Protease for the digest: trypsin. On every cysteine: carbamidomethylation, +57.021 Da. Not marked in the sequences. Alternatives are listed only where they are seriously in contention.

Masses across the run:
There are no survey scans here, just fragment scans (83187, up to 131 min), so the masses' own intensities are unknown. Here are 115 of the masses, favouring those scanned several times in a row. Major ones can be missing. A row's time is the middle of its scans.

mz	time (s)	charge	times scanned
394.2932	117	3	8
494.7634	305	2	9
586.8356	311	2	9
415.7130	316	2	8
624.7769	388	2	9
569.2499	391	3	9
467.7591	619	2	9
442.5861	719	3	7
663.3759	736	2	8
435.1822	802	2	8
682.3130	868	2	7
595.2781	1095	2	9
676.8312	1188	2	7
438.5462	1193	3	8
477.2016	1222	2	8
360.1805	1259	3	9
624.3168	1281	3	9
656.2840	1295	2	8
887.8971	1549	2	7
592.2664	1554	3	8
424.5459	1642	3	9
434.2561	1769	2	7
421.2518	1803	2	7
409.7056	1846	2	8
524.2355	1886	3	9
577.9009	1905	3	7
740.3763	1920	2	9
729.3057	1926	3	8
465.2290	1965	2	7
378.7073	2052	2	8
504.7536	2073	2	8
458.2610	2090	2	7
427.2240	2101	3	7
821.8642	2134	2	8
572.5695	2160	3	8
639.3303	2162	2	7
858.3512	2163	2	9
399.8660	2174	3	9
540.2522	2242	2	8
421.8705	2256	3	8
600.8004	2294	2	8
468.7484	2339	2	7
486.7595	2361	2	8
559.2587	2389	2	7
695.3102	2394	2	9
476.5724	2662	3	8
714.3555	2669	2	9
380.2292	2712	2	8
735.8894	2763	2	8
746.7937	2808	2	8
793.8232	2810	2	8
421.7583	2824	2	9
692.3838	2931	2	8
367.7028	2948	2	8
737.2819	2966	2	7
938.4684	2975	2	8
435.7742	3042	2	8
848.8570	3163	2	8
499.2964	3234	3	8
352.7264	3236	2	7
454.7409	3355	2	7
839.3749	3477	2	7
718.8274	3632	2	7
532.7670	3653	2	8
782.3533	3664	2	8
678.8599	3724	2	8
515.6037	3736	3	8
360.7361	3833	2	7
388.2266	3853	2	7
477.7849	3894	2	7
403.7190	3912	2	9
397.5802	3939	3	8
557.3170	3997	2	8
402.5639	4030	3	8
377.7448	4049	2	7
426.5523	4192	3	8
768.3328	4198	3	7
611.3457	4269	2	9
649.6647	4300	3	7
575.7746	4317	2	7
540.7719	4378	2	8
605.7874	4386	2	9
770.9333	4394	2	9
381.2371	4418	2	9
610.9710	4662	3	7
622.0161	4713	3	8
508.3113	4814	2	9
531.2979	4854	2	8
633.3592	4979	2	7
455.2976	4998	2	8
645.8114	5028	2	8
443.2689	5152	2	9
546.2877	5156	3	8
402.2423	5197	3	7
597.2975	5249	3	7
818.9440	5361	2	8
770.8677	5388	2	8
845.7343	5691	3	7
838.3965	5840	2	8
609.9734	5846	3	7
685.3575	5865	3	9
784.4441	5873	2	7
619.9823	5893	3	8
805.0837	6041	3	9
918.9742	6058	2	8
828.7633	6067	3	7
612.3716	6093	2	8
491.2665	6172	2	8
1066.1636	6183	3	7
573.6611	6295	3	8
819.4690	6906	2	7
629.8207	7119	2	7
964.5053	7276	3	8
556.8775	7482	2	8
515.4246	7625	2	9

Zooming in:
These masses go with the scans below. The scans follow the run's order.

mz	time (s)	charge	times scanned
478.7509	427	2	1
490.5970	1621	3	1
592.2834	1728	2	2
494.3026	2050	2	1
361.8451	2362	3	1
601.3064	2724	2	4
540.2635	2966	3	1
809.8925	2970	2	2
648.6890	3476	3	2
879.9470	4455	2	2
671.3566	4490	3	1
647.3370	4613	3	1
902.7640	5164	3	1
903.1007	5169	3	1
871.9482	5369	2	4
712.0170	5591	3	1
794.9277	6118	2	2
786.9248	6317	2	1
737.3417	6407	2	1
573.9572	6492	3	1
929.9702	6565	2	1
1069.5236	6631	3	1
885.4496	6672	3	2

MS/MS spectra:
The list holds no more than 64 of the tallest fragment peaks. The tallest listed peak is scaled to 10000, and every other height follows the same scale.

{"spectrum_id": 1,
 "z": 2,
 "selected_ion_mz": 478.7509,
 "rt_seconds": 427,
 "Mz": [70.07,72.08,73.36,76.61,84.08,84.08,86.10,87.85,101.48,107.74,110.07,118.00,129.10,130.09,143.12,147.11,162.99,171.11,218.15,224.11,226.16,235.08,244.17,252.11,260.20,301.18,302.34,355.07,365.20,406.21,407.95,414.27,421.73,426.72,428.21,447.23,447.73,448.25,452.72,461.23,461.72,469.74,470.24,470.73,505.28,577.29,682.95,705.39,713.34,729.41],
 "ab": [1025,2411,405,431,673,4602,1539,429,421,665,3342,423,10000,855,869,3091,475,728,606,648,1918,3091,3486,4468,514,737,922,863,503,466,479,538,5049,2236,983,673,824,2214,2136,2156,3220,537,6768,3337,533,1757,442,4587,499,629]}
Suggested sequence: NHKEFGPK [high, 99%]
Fragment annotation: imm P 70.07, imm K-NH3 84.08, imm H 110.07, y1-H2O 129.10, y1-NH3 130.09, y1 147.11, a2 224.11, y2-H2O 226.16, b2-NH3 235.08, y2 244.17, b2 252.11, y3 301.18, y7++ 421.73, y4 448.25, precursor-H2O++ 469.74, precursor-NH3++ 470.24, y5 577.29, y6 705.39, b6 713.34

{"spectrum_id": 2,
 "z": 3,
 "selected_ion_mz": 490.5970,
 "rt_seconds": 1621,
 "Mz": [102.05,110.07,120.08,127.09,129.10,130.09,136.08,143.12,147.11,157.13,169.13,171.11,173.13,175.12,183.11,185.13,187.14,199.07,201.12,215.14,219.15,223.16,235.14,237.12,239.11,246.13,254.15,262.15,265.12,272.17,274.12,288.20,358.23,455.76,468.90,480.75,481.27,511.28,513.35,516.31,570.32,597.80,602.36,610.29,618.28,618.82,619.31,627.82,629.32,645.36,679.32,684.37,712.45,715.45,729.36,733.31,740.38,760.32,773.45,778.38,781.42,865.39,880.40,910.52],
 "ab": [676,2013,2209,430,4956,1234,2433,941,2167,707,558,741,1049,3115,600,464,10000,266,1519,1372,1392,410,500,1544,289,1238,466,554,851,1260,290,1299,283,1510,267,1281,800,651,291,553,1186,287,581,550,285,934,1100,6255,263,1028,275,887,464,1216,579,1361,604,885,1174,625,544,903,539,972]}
Suggested sequence: TIDTQHKELIDR picked at isotope +1 [high, 99%]
Fragment annotation: imm E 102.05, imm H 110.07, y1 175.12, a2 187.14, b2 215.14, y7++ 455.76, y8-NH3++ 511.28, y4 516.31, y9++ 570.32, y10-H2O++ 618.82, y10-NH3++ 619.31, y10++ 627.82, y5 645.36, y11++ 684.37, y6 773.45, y7 910.52

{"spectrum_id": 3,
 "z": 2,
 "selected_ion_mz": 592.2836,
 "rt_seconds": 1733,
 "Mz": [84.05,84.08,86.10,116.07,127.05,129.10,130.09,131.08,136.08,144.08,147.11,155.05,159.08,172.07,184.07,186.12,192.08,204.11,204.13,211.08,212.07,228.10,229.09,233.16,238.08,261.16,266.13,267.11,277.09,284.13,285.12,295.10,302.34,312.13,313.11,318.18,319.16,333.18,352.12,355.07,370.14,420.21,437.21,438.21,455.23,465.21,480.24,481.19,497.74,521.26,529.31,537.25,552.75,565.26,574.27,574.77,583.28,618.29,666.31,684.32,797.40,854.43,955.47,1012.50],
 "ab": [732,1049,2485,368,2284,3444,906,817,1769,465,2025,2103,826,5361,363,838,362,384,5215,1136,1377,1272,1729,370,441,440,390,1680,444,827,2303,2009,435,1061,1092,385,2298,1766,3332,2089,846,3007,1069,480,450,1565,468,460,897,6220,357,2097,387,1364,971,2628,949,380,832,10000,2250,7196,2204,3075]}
Suggested sequence: GNGTGLYTTDGK [high, 99%]
Fragment annotation: imm K-NH3 84.08, imm L/I 86.10, y1-H2O 129.10, y1-NH3 130.09, GT-CO internal 131.08, imm Y 136.08, a2 144.08, y1 147.11, b2-NH3 155.05, GT internal 159.08, b2 172.07, y2-H2O 186.12, y2 204.13, b3-H2O 211.08, b3-NH3 212.07, b3 229.09, b4-H2O 312.13, b4-NH3 313.11, y3 319.16, b5-NH3 370.14, y4 420.21, YTTD internal 481.19, y10-H2O++ 497.74, y5 521.26, precursor-H2O++ 583.28, y6-H2O 666.31, y6 684.32, y7 797.40, y8 854.43, y9 955.47, y10 1012.50

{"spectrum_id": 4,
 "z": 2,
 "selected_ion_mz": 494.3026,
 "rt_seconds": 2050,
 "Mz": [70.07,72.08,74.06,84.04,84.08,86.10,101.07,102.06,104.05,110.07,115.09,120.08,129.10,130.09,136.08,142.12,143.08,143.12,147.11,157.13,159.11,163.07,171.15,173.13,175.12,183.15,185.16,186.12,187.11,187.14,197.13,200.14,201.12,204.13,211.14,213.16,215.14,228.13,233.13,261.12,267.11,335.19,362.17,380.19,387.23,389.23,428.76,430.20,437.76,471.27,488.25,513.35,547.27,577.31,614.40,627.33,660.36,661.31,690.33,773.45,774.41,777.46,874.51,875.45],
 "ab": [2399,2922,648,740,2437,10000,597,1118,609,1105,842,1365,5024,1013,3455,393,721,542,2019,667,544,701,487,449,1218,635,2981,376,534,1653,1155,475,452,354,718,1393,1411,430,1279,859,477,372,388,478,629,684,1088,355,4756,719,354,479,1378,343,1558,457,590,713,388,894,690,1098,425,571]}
Suggested sequence: IPYTIKPR [high, 99%]
Fragment annotation: imm P 70.07, imm T 74.06, imm K-NH3 84.08, imm L/I 86.10, imm Y 136.08, y1 175.12, a2 183.15, b2 211.14, PYT internal 362.17, y6++ 389.23, y7-H2O++ 428.76, y7++ 437.76, y4 513.35, y5 614.40, y6 777.46, y7 874.51

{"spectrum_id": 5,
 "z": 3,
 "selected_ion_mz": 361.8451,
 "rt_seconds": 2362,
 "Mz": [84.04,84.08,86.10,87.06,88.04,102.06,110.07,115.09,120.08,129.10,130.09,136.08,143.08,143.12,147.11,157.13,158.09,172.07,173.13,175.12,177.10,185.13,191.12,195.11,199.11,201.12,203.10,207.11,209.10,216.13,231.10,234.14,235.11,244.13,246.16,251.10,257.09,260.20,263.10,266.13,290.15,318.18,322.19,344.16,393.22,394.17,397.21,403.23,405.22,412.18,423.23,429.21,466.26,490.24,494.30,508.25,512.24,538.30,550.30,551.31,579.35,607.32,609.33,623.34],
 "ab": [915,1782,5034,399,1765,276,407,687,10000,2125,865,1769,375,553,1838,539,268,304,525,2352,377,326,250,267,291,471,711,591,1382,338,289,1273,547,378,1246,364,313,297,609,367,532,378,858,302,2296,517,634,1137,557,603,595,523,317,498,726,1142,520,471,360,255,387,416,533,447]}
Suggested sequence: KDGQFDFAR [high, 99%]
Fragment annotation: imm Q-NH3 84.04, imm K-NH3 84.08, imm D 88.04, imm F 120.08, y1-NH3 158.09, y1 175.12, a2 216.13, b2 244.13, y2 246.16, y3 393.22, b4-NH3 412.18, b4 429.21, y4-H2O 490.24, y4 508.25

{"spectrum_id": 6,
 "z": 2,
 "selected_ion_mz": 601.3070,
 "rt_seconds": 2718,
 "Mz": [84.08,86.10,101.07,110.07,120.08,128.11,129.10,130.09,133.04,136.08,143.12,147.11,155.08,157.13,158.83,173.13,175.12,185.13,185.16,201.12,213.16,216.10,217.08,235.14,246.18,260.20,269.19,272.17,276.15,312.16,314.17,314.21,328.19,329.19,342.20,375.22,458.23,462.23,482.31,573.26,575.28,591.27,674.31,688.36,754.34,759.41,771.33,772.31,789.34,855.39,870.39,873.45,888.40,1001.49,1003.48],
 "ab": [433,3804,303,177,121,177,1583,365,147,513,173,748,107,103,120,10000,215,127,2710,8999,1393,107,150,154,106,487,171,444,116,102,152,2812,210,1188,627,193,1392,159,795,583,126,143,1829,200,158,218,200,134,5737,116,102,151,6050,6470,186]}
Suggested sequence: no reliable match

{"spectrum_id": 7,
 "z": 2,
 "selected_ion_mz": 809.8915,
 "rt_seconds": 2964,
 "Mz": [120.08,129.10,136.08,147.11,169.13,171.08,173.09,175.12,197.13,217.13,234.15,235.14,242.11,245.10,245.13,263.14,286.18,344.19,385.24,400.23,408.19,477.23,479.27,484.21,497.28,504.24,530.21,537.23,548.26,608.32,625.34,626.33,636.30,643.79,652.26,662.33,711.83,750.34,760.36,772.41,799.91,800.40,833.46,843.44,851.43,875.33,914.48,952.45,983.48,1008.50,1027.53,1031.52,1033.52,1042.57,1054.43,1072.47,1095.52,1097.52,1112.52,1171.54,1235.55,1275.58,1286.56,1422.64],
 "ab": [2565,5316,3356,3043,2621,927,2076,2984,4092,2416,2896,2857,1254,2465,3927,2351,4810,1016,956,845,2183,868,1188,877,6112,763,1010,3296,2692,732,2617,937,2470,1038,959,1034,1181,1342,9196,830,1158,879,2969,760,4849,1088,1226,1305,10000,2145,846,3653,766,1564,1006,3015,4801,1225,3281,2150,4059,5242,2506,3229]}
Suggested sequence: VPFYEPSHAEEVSK [high, 99%]
Fragment annotation: imm F 120.08, y1-H2O 129.10, imm Y 136.08, y1 147.11, a2 169.13, b2 197.13, y2 234.15, b3 344.19, PFY internal 408.19, PFYE internal 537.23, b5 636.30, b11++ 643.79, y6 662.33, y12++ 711.83, y13++ 760.36, y9 983.48, y10 1112.52, y11 1275.58, b11 1286.56, y12 1422.64
Probable second peptide in the scan: TALVYGQM[Oxidation]NEPPGAR, charge 2, m/z 810.40; its peaks: b2 173.09, y1 175.12, b3 286.18, b4 385.24, y4 400.23, y5 497.28, y11 1235.55

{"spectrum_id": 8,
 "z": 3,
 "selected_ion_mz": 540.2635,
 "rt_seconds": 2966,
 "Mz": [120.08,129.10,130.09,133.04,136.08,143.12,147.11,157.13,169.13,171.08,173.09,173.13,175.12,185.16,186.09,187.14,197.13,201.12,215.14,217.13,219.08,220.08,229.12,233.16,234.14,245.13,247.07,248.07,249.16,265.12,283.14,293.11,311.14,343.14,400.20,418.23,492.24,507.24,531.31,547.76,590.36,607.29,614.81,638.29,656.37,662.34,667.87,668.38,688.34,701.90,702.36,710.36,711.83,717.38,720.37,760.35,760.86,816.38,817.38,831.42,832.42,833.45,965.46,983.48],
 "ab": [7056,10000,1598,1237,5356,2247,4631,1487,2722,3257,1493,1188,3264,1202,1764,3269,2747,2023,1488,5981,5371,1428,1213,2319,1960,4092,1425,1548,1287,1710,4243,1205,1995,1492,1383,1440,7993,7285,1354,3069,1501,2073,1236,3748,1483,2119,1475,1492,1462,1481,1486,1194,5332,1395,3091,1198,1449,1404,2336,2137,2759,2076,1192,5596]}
The same neutral mass as scan 7, at another charge and at about the same time. Shared peaks include scan 7's b2, y1, y2, y6, y9, y12++ and y13++.
Suggested sequence: VPFYEPSHAEEVSK [high, 99%]
Fragment annotation: imm F 120.08, y1-H2O 129.10, y1-NH3 130.09, imm Y 136.08, y1 147.11, a2 169.13, b2 197.13, y2 234.14, y7++ 400.20, y9++ 492.24, y13+++ 507.24, y10-H2O++ 547.76, y11++ 638.29, y6 662.34, y12++ 711.83, y13++ 760.35, y9 983.48

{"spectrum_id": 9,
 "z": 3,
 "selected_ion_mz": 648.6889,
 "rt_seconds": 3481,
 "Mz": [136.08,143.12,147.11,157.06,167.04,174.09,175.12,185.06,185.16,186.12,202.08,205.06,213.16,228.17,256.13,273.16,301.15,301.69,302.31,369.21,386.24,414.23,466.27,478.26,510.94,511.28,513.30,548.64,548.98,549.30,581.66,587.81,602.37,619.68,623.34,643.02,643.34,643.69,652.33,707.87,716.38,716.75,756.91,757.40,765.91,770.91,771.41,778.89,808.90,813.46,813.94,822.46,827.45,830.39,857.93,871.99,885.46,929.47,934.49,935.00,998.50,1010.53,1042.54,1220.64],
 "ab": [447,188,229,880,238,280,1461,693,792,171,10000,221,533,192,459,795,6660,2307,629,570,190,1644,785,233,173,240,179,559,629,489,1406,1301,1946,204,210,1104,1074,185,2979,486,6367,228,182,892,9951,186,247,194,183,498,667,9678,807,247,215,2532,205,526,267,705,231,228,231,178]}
Suggested sequence: SNVIVKENETLDSALRR [high, 99%]
Fragment annotation: a2 174.09, y1 175.12, b2-NH3 185.06, VI-CO internal 185.16, b2 202.08, VI internal 213.16, VK internal 228.17, a3 273.16, b3 301.15, y5++ 301.69, a4 386.24, b4 414.23, y8++ 466.27, b5 513.30, y14+++ 548.64, y14+++ M+1 548.98, y15+++ 581.66, y10++ 587.81, y5 602.37, y16+++ 619.68, precursor-NH3+++ 643.02, y11++ 652.33, y12-NH3++ 707.87, y12++ 716.38, y13-H2O++ 756.91, y13-NH3++ 757.40, y13++ 765.91, y7-NH3 813.46, y14-NH3++ 813.94, y14++ 822.46, y15++ 871.99

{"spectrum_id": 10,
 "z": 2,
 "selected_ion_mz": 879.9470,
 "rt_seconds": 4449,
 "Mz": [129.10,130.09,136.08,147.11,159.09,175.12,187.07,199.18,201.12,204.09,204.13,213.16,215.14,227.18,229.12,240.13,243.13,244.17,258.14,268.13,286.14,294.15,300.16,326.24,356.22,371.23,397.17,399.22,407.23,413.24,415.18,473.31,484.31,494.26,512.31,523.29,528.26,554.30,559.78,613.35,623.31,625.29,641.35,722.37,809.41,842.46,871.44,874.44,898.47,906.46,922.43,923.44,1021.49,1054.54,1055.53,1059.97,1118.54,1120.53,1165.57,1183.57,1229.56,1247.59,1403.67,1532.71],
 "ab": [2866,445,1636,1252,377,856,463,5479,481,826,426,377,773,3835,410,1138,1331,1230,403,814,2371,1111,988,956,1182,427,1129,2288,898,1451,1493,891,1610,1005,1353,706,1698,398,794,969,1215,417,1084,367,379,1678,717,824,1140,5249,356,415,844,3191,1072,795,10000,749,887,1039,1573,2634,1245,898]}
Suggested sequence: LIEGVEPDPSVETVM[Oxidation]K [high, 99%]
Fragment annotation: y1-H2O 129.10, y1-NH3 130.09, y1 147.11, EG internal 187.07, a2 199.18, TV internal 201.12, IE-CO internal 215.14, b2 227.18, VE internal 229.12, IE internal 243.13, EGV-H2O internal 268.13, EGV internal 286.14, y2 294.15, IEG internal 300.16, b3 356.22, PDPS internal 397.17, IEGV internal 399.22, b4 413.24, EGVE internal 415.18, a5 484.31, y4 494.26, b5 512.31, y10++ 559.78, y5 623.31, b6 641.35, y6 722.37, y7 809.41, y8-CH4SO 842.46, precursor-NH3++ 871.44, y8 906.46, y9 1021.49, y10-CH4SO 1054.54, y10 1118.54, y11-H2O 1229.56, y11 1247.59, y13 1403.67, y14 1532.71

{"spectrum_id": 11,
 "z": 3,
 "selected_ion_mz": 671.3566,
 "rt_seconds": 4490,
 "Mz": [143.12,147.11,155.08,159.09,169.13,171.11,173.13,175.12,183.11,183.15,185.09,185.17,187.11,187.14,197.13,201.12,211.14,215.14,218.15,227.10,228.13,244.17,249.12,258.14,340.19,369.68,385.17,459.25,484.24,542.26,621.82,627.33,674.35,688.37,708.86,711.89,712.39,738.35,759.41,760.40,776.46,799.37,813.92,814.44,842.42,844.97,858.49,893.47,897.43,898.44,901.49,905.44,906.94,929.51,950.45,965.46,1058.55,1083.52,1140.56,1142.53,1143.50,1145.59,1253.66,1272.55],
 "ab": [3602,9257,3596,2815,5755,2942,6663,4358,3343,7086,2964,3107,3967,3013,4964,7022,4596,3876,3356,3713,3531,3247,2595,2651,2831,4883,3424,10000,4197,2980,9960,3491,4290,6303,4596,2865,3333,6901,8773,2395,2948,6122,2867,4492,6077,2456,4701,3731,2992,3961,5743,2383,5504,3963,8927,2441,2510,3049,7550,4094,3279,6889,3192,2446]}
Suggested sequence: AGVTGPLYLGSDTHALSGPAK [fairly high, 90%]
Fragment annotation: y1 147.11, y2-NH3 201.12, y2 218.15, b3 228.13, GVT internal 258.14, y13++ 627.33, y14++ 708.86, b8 759.41, y16++ 813.92, b10 929.51, y12 1140.56, y13 1253.66

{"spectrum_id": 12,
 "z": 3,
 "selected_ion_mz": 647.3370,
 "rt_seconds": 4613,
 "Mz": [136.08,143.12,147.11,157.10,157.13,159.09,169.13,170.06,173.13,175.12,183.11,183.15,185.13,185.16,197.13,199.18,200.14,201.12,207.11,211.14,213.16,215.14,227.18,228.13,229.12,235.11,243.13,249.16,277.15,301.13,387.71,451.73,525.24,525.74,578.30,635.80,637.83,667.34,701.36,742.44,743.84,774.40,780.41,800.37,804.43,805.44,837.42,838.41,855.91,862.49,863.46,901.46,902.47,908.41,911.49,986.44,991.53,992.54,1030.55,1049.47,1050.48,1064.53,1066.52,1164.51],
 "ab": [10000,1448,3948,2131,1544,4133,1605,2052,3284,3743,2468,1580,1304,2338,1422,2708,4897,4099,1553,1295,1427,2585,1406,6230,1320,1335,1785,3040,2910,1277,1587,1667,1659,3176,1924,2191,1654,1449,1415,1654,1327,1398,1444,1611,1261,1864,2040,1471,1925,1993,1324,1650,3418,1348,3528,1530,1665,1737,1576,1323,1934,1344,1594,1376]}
Suggested sequence: no peptide assigned

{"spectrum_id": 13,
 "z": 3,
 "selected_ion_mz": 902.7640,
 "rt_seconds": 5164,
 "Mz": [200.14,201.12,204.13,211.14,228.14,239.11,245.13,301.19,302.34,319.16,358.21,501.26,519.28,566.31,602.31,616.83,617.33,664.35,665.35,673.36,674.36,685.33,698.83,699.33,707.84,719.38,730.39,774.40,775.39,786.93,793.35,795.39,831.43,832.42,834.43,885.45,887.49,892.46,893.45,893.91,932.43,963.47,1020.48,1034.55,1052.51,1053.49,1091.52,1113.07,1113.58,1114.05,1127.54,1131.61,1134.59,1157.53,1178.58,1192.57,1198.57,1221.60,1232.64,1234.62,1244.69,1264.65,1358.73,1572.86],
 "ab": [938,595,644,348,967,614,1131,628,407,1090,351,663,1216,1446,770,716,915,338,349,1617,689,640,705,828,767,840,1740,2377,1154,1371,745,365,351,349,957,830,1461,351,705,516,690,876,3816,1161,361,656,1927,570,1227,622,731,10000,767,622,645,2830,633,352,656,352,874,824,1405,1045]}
Suggested sequence: YDSTQGKYALADTVTAGEDSITVDGK picked at isotope +1 [fairly high, 90%]
Fragment annotation: y2 204.13, y3 319.16, y5-H2O 501.26, y5 519.28, b13-H2O++ 698.83, b13-H2O++ M+1 699.33, b13++ 707.84, y8 834.43, y9 963.47, y10 1020.48, y11 1091.52, b10 1127.54, y12 1192.57, b11 1198.57

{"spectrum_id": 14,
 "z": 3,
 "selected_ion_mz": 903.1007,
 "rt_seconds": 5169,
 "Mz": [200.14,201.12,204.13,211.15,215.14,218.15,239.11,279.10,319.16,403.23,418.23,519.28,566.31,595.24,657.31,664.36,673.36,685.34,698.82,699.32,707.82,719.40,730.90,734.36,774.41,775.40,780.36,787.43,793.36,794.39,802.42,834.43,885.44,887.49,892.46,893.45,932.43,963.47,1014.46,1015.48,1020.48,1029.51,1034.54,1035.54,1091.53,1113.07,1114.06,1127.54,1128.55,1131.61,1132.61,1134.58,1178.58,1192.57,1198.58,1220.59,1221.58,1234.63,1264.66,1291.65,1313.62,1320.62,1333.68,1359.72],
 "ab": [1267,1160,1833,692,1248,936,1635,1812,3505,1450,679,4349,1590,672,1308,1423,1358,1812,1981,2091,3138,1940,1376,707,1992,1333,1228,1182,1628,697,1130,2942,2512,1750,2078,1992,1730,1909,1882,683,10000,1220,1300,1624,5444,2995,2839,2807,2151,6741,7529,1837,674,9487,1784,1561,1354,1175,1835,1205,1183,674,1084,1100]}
Suggested sequence: YDSTQGKYALADTVTAGEDSITVDGK picked at isotope +2 [high, 99%]
Fragment annotation: TV internal 201.12, y2 204.13, IT internal 215.14, b2 279.10, y3 319.16, y4 418.23, y5 519.28, b5 595.24, b12++ 657.31, b13-H2O++ 698.82, b13-NH3++ 699.32, b13++ 707.82, y7 719.40, b7 780.36, y8 834.43, y9 963.47, b9 1014.46, y10 1020.48, y11 1091.53, b10 1127.54, y12 1192.57, b11 1198.58, y13 1291.65, b12 1313.62

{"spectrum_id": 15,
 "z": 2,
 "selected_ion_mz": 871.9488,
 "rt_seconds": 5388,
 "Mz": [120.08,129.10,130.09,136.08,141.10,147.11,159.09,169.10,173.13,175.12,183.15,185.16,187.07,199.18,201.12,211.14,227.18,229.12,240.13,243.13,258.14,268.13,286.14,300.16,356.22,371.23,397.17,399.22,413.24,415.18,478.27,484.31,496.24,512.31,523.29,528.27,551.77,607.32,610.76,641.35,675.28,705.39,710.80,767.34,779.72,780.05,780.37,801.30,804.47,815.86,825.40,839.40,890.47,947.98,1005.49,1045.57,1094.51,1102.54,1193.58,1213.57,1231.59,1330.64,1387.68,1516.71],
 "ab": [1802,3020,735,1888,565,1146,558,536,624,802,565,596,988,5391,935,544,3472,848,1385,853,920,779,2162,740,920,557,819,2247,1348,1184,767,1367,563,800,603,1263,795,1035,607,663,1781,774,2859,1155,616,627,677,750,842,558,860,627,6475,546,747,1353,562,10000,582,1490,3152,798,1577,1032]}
Compared with scan 10, this peptide measures about 16.00 Da lighter. Shared peaks include scan 10's b2, b3, b4, b5, b6 and y1. Shifted by that mass: that scan's y4 to 478.27, y5 to 607.32, y8 to 890.47, y9 to 1005.49, y10 to 1102.54.
Suggested sequence: LIEGVEPDPSVETVMK [high, 99%]
Fragment annotation: y1-H2O 129.10, y1-NH3 130.09, y1 147.11, TV-CO internal 173.13, EG internal 187.07, a2 199.18, TV internal 201.12, b2 227.18, VE internal 229.12, IE internal 243.13, EGV-H2O internal 268.13, EGV internal 286.14, IEG internal 300.16, b3 356.22, PDPS internal 397.17, IEGV internal 399.22, b4 413.24, EGVE internal 415.18, y4 478.27, a5 484.31, PDPSV internal 496.24, b5 512.31, y10++ 551.77, y5 607.32, b6 641.35, y8 890.47, y9 1005.49, y10 1102.54, y11-H2O 1213.57, y11 1231.59, y12 1330.64, y13 1387.68, y14 1516.71

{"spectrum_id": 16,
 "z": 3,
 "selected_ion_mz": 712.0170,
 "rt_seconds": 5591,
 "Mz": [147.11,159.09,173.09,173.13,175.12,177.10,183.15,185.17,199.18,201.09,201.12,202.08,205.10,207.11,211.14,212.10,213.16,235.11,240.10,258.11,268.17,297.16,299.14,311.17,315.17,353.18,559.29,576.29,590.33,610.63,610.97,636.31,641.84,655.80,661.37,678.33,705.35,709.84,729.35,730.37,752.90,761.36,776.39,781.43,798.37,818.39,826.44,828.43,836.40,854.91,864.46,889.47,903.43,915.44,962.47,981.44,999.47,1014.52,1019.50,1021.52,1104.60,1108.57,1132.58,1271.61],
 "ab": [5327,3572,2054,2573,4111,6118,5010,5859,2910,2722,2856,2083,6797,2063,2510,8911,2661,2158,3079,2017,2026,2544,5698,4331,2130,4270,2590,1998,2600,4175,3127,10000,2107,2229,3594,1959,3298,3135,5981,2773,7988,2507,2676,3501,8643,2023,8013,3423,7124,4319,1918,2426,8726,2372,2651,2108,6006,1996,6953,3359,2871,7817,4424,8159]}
Suggested sequence: YREIVWDGLYGTDESLSK picked at isotope +3 [fairly high, 90%]
Fragment annotation: y1 147.11, imm W 159.09, y11-H2O++ 576.29, b5 661.37, y6 678.33, precursor-NH3+++ 705.35, y7-H2O 761.36, y8-H2O 818.39, y8 836.40, b7 962.47, y9-H2O 981.44, y9 999.47, b8 1019.50, b9 1132.58

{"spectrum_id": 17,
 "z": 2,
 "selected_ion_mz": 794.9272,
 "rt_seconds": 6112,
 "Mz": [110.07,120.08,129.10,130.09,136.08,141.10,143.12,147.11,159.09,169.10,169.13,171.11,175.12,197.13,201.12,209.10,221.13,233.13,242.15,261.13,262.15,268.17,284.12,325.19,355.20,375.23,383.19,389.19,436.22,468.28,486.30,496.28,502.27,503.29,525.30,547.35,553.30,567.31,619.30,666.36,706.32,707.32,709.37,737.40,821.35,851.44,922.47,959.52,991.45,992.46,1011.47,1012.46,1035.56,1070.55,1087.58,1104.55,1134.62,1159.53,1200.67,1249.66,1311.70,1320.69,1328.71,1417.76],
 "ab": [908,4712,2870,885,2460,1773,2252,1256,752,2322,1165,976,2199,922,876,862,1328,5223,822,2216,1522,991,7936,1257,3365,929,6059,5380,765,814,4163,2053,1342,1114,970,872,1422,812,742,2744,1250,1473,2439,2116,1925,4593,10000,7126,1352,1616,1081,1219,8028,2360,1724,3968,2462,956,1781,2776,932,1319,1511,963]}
Suggested sequence: M[Oxidation]IQIQPWESSLIK [high, 99%]
Fragment annotation: y1-H2O 129.10, y1-NH3 130.09, y1 147.11, imm W 159.09, b2-CH4SO 197.13, a2 233.13, b2 261.13, b3-CH4SO 325.19, b3 389.19, b4 502.27, y5 547.35, b6-H2O 709.37, y8 959.52, y9-NH3 1070.55, y9 1087.58, y10 1200.67, y11-NH3 1311.70, y11 1328.71

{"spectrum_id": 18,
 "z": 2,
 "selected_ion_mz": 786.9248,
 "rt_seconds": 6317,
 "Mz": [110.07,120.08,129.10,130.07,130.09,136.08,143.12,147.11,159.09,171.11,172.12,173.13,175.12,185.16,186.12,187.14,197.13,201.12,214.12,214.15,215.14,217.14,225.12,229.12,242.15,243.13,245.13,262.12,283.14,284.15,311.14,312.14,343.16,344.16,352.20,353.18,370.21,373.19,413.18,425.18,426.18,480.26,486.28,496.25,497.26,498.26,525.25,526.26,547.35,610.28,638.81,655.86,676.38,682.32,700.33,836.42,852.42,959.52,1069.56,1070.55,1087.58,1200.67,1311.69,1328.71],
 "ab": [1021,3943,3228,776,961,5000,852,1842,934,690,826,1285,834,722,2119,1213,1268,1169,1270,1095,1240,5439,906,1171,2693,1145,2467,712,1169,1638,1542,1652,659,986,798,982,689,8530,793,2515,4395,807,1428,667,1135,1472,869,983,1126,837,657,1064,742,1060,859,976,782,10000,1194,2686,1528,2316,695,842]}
Relative to scan 17, this peptide measures about 16.00 Da lighter. Recurring here: scan 17's y1, y5, y8, y9, y10 and y11. Shifted by that mass: that scan's b3 to 373.19.
Suggested sequence: MIQIQPWESSLIK [high, 99%]
Fragment annotation: y1-H2O 129.10, y1-NH3 130.09, y1 147.11, imm W 159.09, SL-CO internal 173.13, SL internal 201.12, IQ-CO internal 214.15, a2 217.14, IQ internal 242.15, b2 245.13, QIQ internal 370.21, b3 373.19, PWE internal 413.18, y8++ 480.26, b4 486.28, y5 547.35, y11-H2O++ 655.86, y6 676.38, PWESSL internal 700.33, y8 959.52, y9-H2O 1069.56, y9-NH3 1070.55, y9 1087.58, y10 1200.67, y11-NH3 1311.69, y11 1328.71

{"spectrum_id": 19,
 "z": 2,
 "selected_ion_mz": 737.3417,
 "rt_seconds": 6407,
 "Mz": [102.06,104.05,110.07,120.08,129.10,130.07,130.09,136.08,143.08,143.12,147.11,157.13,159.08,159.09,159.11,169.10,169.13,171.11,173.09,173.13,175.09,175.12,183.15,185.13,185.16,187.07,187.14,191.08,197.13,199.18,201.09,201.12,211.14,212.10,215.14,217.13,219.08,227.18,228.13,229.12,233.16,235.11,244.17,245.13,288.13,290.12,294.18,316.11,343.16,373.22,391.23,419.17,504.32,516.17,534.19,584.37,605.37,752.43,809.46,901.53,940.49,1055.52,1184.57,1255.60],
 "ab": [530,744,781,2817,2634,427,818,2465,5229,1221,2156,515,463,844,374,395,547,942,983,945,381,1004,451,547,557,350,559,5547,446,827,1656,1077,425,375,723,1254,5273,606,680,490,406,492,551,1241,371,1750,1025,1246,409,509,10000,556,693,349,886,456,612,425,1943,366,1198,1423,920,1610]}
Suggested sequence: AMSEDMGFTIPFK [high, 98%]
Fragment annotation: imm E 102.06, imm M 104.05, imm F 120.08, y1-H2O 129.10, y1-NH3 130.09, y1 147.11, a2 175.09, b3 290.12, y2 294.18, y3-H2O 373.22, y3 391.23, y4 504.32, b5-H2O 516.17, b5 534.19, y5 605.37, y6 752.43, y7 809.46, y8 940.49, y9 1055.52, y10 1184.57

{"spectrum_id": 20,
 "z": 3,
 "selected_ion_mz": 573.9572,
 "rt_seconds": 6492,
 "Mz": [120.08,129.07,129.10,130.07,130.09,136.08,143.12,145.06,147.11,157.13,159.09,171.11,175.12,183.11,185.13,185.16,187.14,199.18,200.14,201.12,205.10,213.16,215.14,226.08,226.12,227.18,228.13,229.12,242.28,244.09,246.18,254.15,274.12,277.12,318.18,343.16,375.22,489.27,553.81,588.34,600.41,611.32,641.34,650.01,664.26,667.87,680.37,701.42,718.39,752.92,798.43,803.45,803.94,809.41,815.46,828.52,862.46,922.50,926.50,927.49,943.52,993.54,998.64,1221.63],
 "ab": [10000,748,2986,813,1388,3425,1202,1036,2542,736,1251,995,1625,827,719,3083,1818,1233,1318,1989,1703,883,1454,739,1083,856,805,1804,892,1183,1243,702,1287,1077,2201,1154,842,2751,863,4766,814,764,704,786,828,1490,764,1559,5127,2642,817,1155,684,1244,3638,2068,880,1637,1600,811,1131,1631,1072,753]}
Suggested sequence: GSFEENIQNLVNEVK [high, 99%]
Fragment annotation: imm F 120.08, y1-H2O 129.10, y1-NH3 130.09, b2 145.06, y1 147.11, y2 246.18, b3-H2O 274.12, VNE internal 343.16, y3 375.22, y4 489.27, y5 588.34, y11-H2O++ 641.34, b6 664.26, y6 701.42, y7-NH3 798.43, y7 815.46, y8-NH3 926.50, y8 943.52

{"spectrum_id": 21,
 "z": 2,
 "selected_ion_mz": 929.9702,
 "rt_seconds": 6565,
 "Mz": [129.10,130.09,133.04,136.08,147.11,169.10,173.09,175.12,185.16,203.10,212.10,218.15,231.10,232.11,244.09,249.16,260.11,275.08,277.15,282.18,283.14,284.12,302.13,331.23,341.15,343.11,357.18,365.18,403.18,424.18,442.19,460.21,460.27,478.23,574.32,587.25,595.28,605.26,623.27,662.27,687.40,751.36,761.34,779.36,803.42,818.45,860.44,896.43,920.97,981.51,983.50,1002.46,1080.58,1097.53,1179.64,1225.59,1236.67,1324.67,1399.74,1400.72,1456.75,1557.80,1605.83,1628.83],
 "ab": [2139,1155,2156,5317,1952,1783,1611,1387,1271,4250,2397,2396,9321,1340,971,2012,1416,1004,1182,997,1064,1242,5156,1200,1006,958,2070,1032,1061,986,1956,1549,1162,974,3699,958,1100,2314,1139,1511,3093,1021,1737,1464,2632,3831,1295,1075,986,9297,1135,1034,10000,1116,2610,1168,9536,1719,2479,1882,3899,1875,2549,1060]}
Suggested sequence: TEATGYGVVYMLNEIAK [high, 99%]
Fragment annotation: y1-H2O 129.10, y1-NH3 130.09, imm Y 136.08, y1 147.11, AT internal 173.09, a2 203.10, y2 218.15, b2 231.10, NE internal 244.09, b3-H2O 284.12, b3 302.13, y3 331.23, LNE internal 357.18, b4 403.18, b5-H2O 442.19, y4 460.27, y5 574.32, a6 595.28, b6-H2O 605.26, b6 623.27, b7-H2O 662.27, y6 687.40, b8-H2O 761.34, b8 779.36, y7 818.45, precursor-H2O++ 920.97, y8 981.51, y9 1080.58, y10 1179.64, y11 1236.67, y12 1399.74, y13 1456.75, y14 1557.80, y15 1628.83

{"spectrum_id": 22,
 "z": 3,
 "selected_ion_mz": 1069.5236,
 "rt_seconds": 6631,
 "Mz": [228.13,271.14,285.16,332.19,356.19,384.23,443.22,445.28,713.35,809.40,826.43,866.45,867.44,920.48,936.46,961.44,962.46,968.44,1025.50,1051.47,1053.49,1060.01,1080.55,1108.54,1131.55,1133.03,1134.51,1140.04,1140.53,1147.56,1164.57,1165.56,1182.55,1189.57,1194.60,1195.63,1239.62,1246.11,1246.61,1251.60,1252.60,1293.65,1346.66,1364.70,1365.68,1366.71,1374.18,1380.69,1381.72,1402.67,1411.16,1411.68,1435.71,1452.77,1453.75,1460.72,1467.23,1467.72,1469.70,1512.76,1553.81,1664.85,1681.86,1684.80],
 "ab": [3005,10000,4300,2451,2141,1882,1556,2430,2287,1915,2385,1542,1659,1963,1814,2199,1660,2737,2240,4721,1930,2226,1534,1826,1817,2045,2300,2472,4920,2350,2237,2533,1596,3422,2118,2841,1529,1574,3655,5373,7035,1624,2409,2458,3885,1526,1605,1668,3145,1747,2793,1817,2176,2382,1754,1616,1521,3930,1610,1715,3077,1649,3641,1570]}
Suggested sequence: NGVIEEALVETIGCSGMTHSAAM[Oxidation]AAEILQGK picked at isotope +3 [low, 60%]; or NGVIEEALVETIGCSGM[Oxidation]THSAAMAAEILQGK picked at isotope +3 [very low, 30%]
Fragment annotation under the best match: b3 271.14, y3 332.19, b4 384.23, IEEA internal 443.22, y4 445.28, b7 713.35, b8-NH3 809.40, b8 826.43, y19++ 968.44, y22++ 1140.04, y22++ M+1 1140.53, y23++ 1189.57, y24++ 1246.11, y24++ M+1 1246.61, b14-H2O 1467.72

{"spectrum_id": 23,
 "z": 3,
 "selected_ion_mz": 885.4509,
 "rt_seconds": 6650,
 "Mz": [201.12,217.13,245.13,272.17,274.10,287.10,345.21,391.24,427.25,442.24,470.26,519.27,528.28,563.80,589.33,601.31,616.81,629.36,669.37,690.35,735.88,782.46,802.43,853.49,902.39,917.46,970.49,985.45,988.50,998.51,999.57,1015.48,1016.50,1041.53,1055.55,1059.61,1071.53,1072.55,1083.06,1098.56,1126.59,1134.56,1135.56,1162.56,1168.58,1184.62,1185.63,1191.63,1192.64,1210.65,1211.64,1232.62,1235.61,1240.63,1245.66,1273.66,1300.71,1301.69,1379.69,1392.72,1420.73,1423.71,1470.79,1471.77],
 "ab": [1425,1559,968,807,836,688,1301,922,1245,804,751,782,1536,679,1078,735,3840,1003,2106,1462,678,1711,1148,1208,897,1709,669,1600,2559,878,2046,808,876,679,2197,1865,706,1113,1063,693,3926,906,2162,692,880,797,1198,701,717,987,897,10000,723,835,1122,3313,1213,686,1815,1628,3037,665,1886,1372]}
Suggested sequence: GRLDGAVLASDAFFPFADNVEEIAK picked at isotope +2 [high, 99%]
Fragment annotation: y2-NH3 201.12, FP-CO internal 217.13, FP internal 245.13, ASD internal 274.10, b9++ 427.25, b4 442.24, b11-H2O++ 519.27, b11++ 528.28, b12++ 563.80, y5 589.33, y11++ 616.81, b7 669.37, y12++ 690.35, b8 782.46, y7 802.43, b9 853.49, y8 917.46, y9-H2O 970.49, y9 988.50, b11 1055.55, b12 1126.59, y10 1135.56, y11 1232.62, a13 1245.66, b13 1273.66, y12 1379.69, b14 1420.73

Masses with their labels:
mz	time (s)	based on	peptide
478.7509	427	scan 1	NHKEFGPK
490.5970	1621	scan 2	TIDTQHKELIDR picked at isotope +1
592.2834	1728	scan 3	GNGTGLYTTDGK
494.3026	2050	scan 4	IPYTIKPR
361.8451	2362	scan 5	KDGQFDFAR
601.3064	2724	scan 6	unassigned
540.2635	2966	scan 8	VPFYEPSHAEEVSK
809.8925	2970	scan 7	VPFYEPSHAEEVSK
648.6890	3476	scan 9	SNVIVKENETLDSALRR
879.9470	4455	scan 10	LIEGVEPDPSVETVM[Oxidation]K
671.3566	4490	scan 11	AGVTGPLYLGSDTHALSGPAK
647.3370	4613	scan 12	unassigned
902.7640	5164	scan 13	YDSTQGKYALADTVTAGEDSITVDGK picked at isotope +1
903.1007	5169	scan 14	YDSTQGKYALADTVTAGEDSITVDGK picked at isotope +2
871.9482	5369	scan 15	LIEGVEPDPSVETVMK
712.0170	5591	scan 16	YREIVWDGLYGTDESLSK picked at isotope +3
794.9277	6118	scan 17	M[Oxidation]IQIQPWESSLIK
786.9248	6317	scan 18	MIQIQPWESSLIK
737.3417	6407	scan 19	AMSEDMGFTIPFK
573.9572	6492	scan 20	GSFEENIQNLVNEVK
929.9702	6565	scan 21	TEATGYGVVYMLNEIAK
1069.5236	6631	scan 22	NGVIEEALVETIGCSGMTHSAAM[Oxidation]AAEILQGK picked at isotope +3 (site uncertain)
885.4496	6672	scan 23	GRLDGAVLASDAFFPFADNVEEIAK picked at isotope +2